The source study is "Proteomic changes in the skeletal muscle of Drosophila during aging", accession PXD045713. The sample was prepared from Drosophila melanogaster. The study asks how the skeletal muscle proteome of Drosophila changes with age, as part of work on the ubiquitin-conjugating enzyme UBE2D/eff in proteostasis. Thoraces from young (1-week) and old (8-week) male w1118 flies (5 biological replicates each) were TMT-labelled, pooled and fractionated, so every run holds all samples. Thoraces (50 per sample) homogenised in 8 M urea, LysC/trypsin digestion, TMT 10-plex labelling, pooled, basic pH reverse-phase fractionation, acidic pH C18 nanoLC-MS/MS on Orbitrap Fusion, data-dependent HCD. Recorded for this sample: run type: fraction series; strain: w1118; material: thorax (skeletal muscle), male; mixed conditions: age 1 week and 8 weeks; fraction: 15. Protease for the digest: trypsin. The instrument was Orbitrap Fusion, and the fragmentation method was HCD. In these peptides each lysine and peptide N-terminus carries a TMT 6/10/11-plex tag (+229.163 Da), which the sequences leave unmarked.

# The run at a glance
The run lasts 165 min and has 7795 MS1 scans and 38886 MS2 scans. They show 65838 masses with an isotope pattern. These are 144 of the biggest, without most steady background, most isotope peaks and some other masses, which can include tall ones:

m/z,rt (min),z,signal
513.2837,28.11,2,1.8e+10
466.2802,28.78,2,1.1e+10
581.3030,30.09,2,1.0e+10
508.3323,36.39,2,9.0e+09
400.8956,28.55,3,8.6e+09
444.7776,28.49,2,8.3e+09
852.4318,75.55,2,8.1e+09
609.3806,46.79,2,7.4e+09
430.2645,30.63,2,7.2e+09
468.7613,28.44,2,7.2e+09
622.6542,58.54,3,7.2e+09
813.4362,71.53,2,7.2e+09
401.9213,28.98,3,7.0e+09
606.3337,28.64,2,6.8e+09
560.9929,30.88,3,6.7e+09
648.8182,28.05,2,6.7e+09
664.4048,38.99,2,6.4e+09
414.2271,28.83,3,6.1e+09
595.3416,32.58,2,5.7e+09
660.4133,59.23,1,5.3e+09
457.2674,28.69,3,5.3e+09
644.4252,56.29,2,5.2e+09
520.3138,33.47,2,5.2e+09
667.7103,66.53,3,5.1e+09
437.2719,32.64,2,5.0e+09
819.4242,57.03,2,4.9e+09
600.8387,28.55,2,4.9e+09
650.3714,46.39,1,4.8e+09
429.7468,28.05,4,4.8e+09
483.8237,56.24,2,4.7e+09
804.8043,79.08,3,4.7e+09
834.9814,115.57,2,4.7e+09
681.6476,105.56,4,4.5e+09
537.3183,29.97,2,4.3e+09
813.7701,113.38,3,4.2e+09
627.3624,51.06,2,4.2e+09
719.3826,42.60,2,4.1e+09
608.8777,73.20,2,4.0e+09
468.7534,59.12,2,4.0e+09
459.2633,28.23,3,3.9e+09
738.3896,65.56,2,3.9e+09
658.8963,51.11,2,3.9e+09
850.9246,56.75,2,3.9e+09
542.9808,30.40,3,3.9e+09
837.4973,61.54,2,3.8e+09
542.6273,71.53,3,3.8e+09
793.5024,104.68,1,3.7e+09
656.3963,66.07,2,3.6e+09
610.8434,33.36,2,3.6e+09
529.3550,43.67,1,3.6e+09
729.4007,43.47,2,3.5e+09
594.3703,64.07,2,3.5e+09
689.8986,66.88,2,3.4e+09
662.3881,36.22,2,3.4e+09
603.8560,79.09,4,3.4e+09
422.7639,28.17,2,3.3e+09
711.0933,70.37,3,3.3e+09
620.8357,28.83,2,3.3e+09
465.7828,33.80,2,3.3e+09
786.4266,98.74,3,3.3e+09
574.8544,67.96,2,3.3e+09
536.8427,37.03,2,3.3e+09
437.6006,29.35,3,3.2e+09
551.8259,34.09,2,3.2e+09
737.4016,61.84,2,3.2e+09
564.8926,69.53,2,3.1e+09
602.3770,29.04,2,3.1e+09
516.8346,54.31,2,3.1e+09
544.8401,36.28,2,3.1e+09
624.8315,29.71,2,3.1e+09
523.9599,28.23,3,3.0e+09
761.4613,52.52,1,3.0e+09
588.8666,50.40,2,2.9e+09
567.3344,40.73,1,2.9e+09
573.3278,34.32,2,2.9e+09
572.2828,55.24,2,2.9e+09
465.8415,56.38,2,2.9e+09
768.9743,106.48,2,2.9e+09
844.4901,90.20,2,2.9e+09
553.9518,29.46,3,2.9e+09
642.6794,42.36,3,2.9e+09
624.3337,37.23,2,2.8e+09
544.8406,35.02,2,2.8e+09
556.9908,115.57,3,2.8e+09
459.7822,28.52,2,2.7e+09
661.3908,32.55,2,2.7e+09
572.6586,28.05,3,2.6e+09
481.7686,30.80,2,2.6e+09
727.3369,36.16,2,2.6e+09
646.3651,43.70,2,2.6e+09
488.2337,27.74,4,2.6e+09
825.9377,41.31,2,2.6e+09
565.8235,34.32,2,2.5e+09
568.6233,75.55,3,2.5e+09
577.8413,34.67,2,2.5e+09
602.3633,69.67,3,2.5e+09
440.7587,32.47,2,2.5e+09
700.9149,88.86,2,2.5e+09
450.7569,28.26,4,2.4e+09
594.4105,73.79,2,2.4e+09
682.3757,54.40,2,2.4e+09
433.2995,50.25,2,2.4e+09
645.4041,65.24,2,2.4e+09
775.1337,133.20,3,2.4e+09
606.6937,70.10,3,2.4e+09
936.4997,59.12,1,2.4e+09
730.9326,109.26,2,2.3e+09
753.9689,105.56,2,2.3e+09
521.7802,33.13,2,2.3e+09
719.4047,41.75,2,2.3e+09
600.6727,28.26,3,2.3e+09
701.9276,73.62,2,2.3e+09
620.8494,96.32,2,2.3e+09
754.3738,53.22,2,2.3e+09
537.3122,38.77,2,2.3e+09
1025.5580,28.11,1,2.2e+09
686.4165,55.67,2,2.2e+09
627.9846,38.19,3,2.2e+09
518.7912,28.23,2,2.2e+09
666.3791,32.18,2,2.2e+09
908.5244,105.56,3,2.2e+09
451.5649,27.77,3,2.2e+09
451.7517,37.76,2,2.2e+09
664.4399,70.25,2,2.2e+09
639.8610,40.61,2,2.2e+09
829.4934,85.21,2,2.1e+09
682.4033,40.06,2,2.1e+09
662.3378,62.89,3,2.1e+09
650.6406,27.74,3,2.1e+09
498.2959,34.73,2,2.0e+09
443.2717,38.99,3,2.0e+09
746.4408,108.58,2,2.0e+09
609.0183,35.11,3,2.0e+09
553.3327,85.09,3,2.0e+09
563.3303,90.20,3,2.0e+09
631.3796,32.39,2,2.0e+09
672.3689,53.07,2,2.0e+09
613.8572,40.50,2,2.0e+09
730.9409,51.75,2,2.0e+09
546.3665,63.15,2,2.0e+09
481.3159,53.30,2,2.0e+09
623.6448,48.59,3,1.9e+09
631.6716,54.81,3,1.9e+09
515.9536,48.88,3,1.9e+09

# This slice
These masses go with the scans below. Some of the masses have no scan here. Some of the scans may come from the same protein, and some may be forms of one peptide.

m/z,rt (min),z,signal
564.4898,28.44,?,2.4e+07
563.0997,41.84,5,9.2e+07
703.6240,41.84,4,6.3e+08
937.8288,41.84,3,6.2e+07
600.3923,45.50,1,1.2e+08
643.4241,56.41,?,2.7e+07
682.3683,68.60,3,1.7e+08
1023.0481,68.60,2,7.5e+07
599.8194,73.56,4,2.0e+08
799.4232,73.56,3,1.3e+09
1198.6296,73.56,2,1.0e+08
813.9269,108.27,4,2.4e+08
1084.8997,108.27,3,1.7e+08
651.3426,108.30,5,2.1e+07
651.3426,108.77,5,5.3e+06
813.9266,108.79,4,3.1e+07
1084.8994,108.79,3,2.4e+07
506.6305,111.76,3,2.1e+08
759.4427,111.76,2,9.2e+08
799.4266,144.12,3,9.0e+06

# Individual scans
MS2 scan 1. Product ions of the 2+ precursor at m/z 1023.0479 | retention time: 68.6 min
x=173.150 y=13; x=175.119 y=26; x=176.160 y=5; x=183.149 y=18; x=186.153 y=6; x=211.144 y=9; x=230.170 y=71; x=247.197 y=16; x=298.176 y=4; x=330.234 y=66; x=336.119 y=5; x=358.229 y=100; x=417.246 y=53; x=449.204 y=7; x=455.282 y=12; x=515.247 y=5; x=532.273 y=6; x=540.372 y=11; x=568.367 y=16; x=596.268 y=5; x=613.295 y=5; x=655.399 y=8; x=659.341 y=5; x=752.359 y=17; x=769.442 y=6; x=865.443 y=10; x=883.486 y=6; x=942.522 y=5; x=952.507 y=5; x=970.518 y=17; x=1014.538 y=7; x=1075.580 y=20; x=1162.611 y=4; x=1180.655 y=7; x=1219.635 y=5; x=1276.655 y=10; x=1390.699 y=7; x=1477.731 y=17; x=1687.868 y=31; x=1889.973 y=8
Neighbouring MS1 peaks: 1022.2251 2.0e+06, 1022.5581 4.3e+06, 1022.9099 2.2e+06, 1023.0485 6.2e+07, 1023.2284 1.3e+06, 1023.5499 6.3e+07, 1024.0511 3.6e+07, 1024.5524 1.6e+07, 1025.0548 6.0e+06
Fragment annotation:
mz,ion
175.119,y1
183.149,int(PI-CO)
211.144,int(PI)
230.170,whole tag
298.176,int(PIS)
330.234,a1
336.119,int(GYD)
358.229,b1
417.246,y3
449.204,int(IGYD)
455.282,b2
515.247,y4-NH3
532.273,y4
540.372,a3
568.367,b3
655.399,b4
659.341,int(PIIGYD)
752.359,y6
769.442,b5
865.443,y7
883.486,b7
942.522,a8
952.507,b8-H2O
970.518,b8
1014.538,precursor-NH3++
1075.580,y9
1162.611,y10
1180.655,b10
1219.635,y11
1276.655,y12
1390.699,y13
1477.731,y14
1687.868,y16
Ranked matches:
1. QPISNGGSPIIGYDIER (0.99)

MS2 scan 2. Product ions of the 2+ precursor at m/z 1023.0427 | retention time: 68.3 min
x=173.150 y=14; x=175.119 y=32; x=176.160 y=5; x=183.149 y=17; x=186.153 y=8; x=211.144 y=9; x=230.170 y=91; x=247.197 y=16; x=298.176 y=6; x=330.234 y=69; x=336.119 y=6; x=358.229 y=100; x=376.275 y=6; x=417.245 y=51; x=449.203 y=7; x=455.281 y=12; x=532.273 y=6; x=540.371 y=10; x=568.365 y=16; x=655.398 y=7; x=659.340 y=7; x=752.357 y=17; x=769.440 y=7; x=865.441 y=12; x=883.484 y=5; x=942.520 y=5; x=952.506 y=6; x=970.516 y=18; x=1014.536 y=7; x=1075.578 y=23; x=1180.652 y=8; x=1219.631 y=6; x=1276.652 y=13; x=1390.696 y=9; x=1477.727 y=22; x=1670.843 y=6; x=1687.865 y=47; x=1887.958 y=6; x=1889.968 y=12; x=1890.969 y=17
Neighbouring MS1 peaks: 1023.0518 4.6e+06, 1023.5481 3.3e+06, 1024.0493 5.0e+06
Same precursor as scan 1 and at about the same time. Recurring here: scan 1's y6, y7, y9, y11, y12, y13, y14 and y16.
Fragment annotation:
mz,ion
175.119,y1
183.149,int(PI-CO)
211.144,int(PI)
230.170,whole tag
298.176,int(PIS)
330.234,a1
336.119,int(GYD)
358.229,b1
417.245,y3
449.203,int(IGYD)
455.281,b2
532.273,y4
540.371,a3
568.365,b3
655.398,b4
659.340,int(PIIGYD)
752.357,y6
769.440,b5
865.441,y7
883.484,b7
942.520,a8
952.506,b8-H2O
970.516,b8
1014.536,precursor-NH3++
1075.578,y9
1180.652,b10
1219.631,y11
1276.652,y12
1390.696,y13
1477.727,y14
1670.843,y16-NH3
1687.865,y16
Ranked matches:
1. QPISNGGSPIIGYDIER (0.99)

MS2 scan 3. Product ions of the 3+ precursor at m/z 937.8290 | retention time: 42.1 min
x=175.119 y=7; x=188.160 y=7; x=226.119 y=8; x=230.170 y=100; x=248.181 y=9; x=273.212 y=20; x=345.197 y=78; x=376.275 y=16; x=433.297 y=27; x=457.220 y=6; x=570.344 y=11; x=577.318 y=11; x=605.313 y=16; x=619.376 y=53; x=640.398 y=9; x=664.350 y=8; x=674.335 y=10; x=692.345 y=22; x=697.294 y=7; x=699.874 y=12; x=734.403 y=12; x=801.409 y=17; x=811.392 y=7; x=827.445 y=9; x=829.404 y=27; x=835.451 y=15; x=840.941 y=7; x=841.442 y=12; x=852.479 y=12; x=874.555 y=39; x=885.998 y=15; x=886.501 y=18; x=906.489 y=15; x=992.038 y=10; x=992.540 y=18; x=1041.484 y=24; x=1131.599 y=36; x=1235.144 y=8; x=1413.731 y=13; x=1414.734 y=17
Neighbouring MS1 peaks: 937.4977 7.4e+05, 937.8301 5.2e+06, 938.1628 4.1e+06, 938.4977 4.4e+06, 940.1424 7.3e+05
Fragment annotation:
mz,ion
226.119,int(QP)
230.170,whole tag
345.197,b1
376.275,y1
433.297,y2
570.344,int(PDK)
577.318,a3
605.313,b3
619.376,y3
640.398,int(KPGQ)
664.350,a4
674.335,b4-H2O
692.345,b4
697.294,int(PYSHPD)
699.874,b8++
734.403,y4
801.409,a5
811.392,b5-H2O
829.404,b5
835.451,y5
840.941,b11++
841.442,b11++ 13C
852.479,int(PDKPGQ)
885.998,y12++
886.501,y12++ 13C
906.489,y6
992.038,y14++
992.540,y14++ 13C
1041.484,b7
1131.599,y8
1413.731,y11
1414.734,y11 13C
Ranked matches:
1. DPYSHPDKPGQPQATDWGK (0.99)

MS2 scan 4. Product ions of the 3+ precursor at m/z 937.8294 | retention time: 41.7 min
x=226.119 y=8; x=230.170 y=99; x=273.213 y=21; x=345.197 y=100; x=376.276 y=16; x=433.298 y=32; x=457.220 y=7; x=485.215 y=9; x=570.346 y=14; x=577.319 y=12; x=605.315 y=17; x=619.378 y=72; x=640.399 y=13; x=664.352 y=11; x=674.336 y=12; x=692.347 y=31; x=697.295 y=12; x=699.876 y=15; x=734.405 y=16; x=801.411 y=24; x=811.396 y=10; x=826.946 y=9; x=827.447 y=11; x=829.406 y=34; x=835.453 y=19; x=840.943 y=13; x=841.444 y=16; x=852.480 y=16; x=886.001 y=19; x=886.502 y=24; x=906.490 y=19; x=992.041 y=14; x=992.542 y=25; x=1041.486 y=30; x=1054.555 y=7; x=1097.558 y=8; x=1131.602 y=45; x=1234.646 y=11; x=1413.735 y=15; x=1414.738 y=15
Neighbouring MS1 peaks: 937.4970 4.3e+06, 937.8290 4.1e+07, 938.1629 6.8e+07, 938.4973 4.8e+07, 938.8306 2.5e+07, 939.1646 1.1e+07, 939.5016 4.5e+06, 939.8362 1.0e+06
Same precursor as scan 3 and at about the same time. Recurring here: scan 3's y3, y4, y5, y6, y8, y11, y12++ and y14++.
Fragment annotation:
mz,ion
226.119,int(QP)
230.170,whole tag
345.197,b1
376.276,y1
433.298,y2
485.215,int(PYSH)
570.346,int(PDK)
577.319,a3
605.315,b3
619.378,y3
640.399,int(KPGQ)
664.352,a4
674.336,b4-H2O
692.347,b4
697.295,int(PYSHPD)
699.876,b8++
734.405,y4
801.411,a5
811.396,b5-H2O
829.406,b5
835.453,y5
840.943,b11++
841.444,b11++ 13C
852.480,int(PDKPGQ)
886.001,y12++
886.502,y12++ 13C
906.490,y6
992.041,y14++
992.542,y14++ 13C
1041.486,b7
1131.602,y8
1413.735,y11
1414.738,y11 13C
Ranked matches:
1. DPYSHPDKPGQPQATDWGK (0.99)

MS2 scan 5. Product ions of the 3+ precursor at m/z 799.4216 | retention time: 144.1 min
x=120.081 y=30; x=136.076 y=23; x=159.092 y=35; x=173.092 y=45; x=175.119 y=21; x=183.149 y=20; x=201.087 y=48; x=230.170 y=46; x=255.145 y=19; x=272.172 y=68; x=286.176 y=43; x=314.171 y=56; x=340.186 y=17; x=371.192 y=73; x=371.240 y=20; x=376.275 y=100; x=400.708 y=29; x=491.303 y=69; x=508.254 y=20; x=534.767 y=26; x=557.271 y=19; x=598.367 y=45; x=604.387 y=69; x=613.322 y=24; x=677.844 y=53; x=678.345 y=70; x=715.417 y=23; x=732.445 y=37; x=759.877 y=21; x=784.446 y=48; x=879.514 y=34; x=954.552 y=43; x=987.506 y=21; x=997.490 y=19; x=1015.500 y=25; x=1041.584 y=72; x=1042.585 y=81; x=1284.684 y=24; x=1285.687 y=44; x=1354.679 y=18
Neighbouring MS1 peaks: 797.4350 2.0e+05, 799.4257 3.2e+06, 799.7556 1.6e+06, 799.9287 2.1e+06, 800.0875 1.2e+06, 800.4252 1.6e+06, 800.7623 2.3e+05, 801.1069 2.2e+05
Fragment annotation:
mz,ion
120.081,immonium F
136.076,immonium Y
230.170,whole tag
340.186,int(PIE)
376.275,y1
400.708,b5++
491.303,y2
508.254,b8++
604.387,y3
613.322,b10++
677.844,b11++
678.345,b11++ 13C
715.417,y4-NH3
732.445,y4
879.514,y5
987.506,a8
997.490,b8-H2O
1015.500,b8
1042.585,y6
1354.679,b11
Ranked matches:
1. RPSDDGGTPIEYFQIDK (0.99)

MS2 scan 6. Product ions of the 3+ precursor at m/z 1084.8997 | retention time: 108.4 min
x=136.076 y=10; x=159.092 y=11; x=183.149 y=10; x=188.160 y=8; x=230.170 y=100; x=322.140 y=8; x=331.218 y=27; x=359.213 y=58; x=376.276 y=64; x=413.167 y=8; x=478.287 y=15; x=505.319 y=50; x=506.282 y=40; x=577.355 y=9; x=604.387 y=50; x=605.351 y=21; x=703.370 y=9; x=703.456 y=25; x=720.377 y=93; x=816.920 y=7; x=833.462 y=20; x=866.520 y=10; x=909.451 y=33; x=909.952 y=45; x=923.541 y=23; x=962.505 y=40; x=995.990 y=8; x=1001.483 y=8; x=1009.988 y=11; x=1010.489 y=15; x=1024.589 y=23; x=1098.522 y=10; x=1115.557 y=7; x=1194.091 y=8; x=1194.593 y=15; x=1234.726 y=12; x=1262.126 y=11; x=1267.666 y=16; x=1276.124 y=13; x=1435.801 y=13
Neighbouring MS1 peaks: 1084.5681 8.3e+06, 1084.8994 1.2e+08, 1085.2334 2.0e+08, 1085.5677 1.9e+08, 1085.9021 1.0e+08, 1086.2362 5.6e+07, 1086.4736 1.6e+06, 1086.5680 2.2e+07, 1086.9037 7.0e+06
Fragment annotation:
mz,ion
136.076,immonium Y
159.092,immonium W
230.170,whole tag
322.140,int(TGY)
331.218,a1
359.213,b1
376.276,y1
413.167,int(PEAD)
478.287,a2
505.319,y2
506.282,b2
577.355,a3
604.387,y3
605.351,b3
703.370,b9++
703.456,y4
720.377,b4
833.462,b5
866.520,y5
909.451,b13++
909.952,b13++ 13C
923.541,y6
962.505,b6
1001.483,b16-NH3++
1009.988,b16++
1010.489,b16++ 13C
1024.589,y7
1194.091,b20++
1194.593,b20++ 13C
1234.726,y9
1435.801,y12
Ranked matches:
1. EFVDLEWTRPEADGGSPITGYVVEK (0.99)

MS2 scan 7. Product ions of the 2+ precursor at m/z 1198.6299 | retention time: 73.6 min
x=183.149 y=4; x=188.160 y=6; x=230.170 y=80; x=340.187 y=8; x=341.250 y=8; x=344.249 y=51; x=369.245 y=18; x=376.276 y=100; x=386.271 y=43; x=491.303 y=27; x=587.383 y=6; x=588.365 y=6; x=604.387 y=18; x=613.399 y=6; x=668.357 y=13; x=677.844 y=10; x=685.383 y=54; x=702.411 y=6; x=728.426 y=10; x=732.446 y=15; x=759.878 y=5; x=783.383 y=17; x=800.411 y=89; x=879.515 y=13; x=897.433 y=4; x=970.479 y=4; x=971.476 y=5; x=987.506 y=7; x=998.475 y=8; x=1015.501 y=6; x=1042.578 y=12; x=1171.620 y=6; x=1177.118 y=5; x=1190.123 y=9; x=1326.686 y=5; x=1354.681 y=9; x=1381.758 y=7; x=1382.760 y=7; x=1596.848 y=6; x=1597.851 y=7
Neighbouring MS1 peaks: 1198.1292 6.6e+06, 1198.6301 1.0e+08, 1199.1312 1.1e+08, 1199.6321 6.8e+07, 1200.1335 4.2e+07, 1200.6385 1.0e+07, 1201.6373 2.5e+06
Same neutral mass as scan 5, at another charge, but 70 min earlier. Shared peaks include that scan's b11, b11++, y1, y2, y3, y4, y5 and y6.
Fragment annotation:
mz,ion
230.170,whole tag
340.187,int(PIE)
376.276,y1
386.271,b1
491.303,y2
604.387,y3
668.357,b4-NH3
677.844,b11++
685.383,b4
732.446,y4
783.383,b5-NH3
800.411,b5
879.515,y5
897.433,b7-NH3
987.506,a8
998.475,b8-NH3
1015.501,b8
1042.578,y6
1171.620,y7
1190.123,precursor-NH3++
1326.686,a11
1354.681,b11
1381.758,y9
1382.760,y9 13C
1596.848,y12
1597.851,y12 13C
Ranked matches:
1. RPSDDGGTPIEYFQIDK (0.99)

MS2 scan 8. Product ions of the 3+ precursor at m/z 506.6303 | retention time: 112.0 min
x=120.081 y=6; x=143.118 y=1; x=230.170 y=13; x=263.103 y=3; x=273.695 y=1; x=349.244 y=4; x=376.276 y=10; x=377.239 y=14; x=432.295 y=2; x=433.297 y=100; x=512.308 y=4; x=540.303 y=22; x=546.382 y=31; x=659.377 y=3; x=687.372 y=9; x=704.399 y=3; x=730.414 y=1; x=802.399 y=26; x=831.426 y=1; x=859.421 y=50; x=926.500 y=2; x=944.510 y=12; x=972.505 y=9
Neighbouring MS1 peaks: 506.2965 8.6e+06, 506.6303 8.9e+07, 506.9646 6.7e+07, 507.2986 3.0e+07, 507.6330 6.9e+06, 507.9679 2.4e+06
Fragment annotation:
mz,ion
120.081,immonium F
230.170,whole tag
263.103,int(FD)
273.695,y3++
349.244,a1
376.276,y1
377.239,b1
433.297,y2
512.308,a2
540.303,b2
546.382,y3
659.377,a3
687.372,b3
802.399,b4
831.426,a5
859.421,b5
944.510,a6
972.505,b6
Ranked matches:
1. FYFDGLIGK (0.99)

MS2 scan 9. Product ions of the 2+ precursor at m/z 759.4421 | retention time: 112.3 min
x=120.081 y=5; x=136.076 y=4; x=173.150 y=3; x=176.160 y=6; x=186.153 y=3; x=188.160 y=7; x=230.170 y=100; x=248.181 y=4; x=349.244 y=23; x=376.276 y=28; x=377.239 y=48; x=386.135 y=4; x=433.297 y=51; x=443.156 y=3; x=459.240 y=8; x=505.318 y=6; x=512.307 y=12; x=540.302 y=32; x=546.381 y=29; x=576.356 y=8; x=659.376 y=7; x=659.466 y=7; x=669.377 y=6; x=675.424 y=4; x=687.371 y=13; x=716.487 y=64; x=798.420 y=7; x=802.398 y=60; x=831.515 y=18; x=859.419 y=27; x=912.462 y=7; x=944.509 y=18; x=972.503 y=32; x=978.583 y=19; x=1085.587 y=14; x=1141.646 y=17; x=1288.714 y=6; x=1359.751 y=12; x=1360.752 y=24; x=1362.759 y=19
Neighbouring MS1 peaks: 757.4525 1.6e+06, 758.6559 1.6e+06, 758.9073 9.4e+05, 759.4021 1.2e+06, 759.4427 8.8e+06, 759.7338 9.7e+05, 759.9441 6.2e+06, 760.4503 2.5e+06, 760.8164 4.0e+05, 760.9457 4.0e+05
Same neutral mass as scan 8, in a different charge state and at about the same time. Recurring here: scan 8's b2, b3, b4, b5, b6, y1, y2 and y3.
Fragment annotation:
mz,ion
120.081,immonium F
136.076,immonium Y
230.170,whole tag
349.244,a1
376.276,y1
377.239,b1
433.297,y2
512.307,a2
540.302,b2
546.381,y3
659.376,a3
659.466,y4
687.371,b3
716.487,y5
802.398,b4
831.515,y6
859.419,b5
944.509,a6
972.503,b6
978.583,y7
1085.587,b7
1141.646,y8
Ranked matches:
1. FYFDGLIGK (0.99)

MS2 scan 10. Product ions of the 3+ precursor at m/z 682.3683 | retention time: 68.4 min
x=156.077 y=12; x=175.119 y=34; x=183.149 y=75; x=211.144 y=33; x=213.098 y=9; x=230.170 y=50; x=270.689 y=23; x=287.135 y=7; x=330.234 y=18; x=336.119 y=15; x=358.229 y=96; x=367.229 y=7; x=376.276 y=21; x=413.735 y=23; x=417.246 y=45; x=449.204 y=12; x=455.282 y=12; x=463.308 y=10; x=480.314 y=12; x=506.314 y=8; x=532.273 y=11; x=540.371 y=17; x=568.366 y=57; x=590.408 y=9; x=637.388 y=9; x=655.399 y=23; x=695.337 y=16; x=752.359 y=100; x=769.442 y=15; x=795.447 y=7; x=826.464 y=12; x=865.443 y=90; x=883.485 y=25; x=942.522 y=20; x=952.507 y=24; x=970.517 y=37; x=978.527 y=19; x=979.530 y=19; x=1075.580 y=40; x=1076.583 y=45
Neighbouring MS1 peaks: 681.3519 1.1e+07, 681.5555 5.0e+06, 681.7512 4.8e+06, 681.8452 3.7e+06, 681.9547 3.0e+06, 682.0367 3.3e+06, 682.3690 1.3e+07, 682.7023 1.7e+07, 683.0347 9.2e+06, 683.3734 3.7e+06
Same neutral mass as scan 1, at another charge and at about the same time. Recurring here: scan 1's b7, b8, y1, y3, y4, y6, y7 and y9.
Fragment annotation:
mz,ion
175.119,y1
183.149,int(PI-CO)
211.144,int(PI)
230.170,whole tag
287.135,y2-NH3
330.234,a1
336.119,int(GYD)
358.229,b1
417.246,y3
449.204,int(IGYD)
455.282,b2
532.273,y4
540.371,a3
568.366,b3
637.388,b4-H2O
655.399,b4
695.337,y5
752.359,y6
769.442,b5
826.464,b6
865.443,y7
883.485,b7
942.522,a8
952.507,b8-H2O
970.517,b8
978.527,y8
979.530,y8 13C
1075.580,y9
1076.583,y9 13C
Ranked matches:
1. QPISNGGSPIIGYDIER (0.99)

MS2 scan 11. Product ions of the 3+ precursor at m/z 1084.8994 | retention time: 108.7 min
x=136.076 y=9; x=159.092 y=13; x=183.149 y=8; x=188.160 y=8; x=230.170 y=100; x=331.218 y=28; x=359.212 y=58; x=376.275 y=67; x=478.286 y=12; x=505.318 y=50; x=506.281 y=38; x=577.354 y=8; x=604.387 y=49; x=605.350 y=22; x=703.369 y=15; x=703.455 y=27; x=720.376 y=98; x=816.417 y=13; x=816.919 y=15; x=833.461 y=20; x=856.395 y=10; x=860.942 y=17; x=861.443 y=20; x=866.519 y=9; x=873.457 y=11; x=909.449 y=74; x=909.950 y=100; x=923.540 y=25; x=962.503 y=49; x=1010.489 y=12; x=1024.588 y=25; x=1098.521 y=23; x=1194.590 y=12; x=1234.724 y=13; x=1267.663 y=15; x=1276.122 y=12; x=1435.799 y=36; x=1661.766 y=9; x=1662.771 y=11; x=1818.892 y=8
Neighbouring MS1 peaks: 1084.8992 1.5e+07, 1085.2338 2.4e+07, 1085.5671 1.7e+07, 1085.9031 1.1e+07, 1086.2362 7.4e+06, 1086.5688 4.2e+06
Same precursor as scan 6 and at about the same time. Recurring here: that scan's y2, y3, y4, y5, y6, y7, y9 and y12.
Fragment annotation:
mz,ion
136.076,immonium Y
159.092,immonium W
230.170,whole tag
331.218,a1
359.212,b1
376.275,y1
478.286,a2
505.318,y2
506.281,b2
577.354,a3
604.387,y3
605.350,b3
703.369,b9++
703.455,y4
720.376,b4
816.417,b11++
816.919,b11++ 13C
833.461,b5
866.519,y5
909.449,b13++
909.950,b13++ 13C
923.540,y6
962.503,b6
1024.588,y7
1234.724,y9
1435.799,y12
Ranked matches:
1. EFVDLEWTRPEADGGSPITGYVVEK (0.99)

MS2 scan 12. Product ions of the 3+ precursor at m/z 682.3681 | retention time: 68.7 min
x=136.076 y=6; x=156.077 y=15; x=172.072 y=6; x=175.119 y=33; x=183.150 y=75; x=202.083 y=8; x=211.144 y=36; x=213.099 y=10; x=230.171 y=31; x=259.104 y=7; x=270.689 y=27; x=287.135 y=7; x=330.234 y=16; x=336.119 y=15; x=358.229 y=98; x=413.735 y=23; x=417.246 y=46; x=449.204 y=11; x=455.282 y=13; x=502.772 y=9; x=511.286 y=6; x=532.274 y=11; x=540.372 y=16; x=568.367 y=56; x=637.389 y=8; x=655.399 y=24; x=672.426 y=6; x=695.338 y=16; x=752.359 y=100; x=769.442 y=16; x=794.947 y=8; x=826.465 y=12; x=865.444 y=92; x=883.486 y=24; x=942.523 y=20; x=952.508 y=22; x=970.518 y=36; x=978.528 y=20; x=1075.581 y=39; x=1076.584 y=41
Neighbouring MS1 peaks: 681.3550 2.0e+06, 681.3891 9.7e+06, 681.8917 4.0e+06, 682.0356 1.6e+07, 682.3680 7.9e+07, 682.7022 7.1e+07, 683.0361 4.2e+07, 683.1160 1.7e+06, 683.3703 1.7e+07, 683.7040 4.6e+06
Same precursor as scan 10 and at about the same time. Shared peaks include that scan's y1, y3, y4, y5, y6, y7, y8 and y9.
Fragment annotation:
mz,ion
136.076,immonium Y
172.072,int(NG)
175.119,y1
183.150,int(PI-CO)
202.083,int(SN)
211.144,int(PI)
230.171,whole tag
259.104,int(SNG)
287.135,y2-NH3
330.234,a1
336.119,int(GYD)
358.229,b1
417.246,y3
449.204,int(IGYD)
455.282,b2
532.274,y4
540.372,a3
568.367,b3
637.389,b4-H2O
655.399,b4
695.338,y5
752.359,y6
769.442,b5
826.465,b6
865.444,y7
883.486,b7
942.523,a8
952.508,b8-H2O
970.518,b8
978.528,y8
1075.581,y9
1076.584,y9 13C
Ranked matches:
1. QPISNGGSPIIGYDIER (0.99)

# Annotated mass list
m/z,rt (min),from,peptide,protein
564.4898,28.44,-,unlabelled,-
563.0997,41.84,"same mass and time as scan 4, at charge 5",DPYSHPDKPGQPQATDWGK,"Bent, isoform F (D1YSG0)"
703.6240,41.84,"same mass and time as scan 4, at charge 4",DPYSHPDKPGQPQATDWGK,"Bent, isoform F (D1YSG0)"
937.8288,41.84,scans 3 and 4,DPYSHPDKPGQPQATDWGK,"Bent, isoform F (D1YSG0)"
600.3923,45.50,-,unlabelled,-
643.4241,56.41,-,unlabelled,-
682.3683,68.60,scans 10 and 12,QPISNGGSPIIGYDIER,"Bent, isoform F (D1YSG0)"
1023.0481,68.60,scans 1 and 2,QPISNGGSPIIGYDIER,"Bent, isoform F (D1YSG0)"
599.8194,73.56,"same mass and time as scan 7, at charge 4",RPSDDGGTPIEYFQIDK,"Bent, isoform F (D1YSG0)"
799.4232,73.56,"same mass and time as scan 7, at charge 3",RPSDDGGTPIEYFQIDK,"Bent, isoform F (D1YSG0)"
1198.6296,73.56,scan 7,RPSDDGGTPIEYFQIDK,"Bent, isoform F (D1YSG0)"
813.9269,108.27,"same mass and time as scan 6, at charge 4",EFVDLEWTRPEADGGSPITGYVVEK,"Bent, isoform F (D1YSG0)"
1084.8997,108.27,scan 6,EFVDLEWTRPEADGGSPITGYVVEK,"Bent, isoform F (D1YSG0)"
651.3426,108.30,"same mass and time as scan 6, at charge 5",EFVDLEWTRPEADGGSPITGYVVEK,"Bent, isoform F (D1YSG0)"
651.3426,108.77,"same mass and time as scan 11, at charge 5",EFVDLEWTRPEADGGSPITGYVVEK,"Bent, isoform F (D1YSG0)"
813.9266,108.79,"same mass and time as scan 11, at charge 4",EFVDLEWTRPEADGGSPITGYVVEK,"Bent, isoform F (D1YSG0)"
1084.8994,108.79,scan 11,EFVDLEWTRPEADGGSPITGYVVEK,"Bent, isoform F (D1YSG0)"
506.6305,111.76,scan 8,FYFDGLIGK,"Bent, isoform F (D1YSG0)"
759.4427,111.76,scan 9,FYFDGLIGK,"Bent, isoform F (D1YSG0)"
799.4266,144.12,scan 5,RPSDDGGTPIEYFQIDK,"Bent, isoform F (D1YSG0)"

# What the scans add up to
- Scans 1, 2, 3, 4, 5, 6, 7, 8, 9, 10, 11 and 12: 5 peptides of Bent, isoform F (bt, D1YSG0). These scans cover residues 4802-4818, 5189-5213, 5465-5483, 6084-6100 and 6165-6173 of its 8933 residues.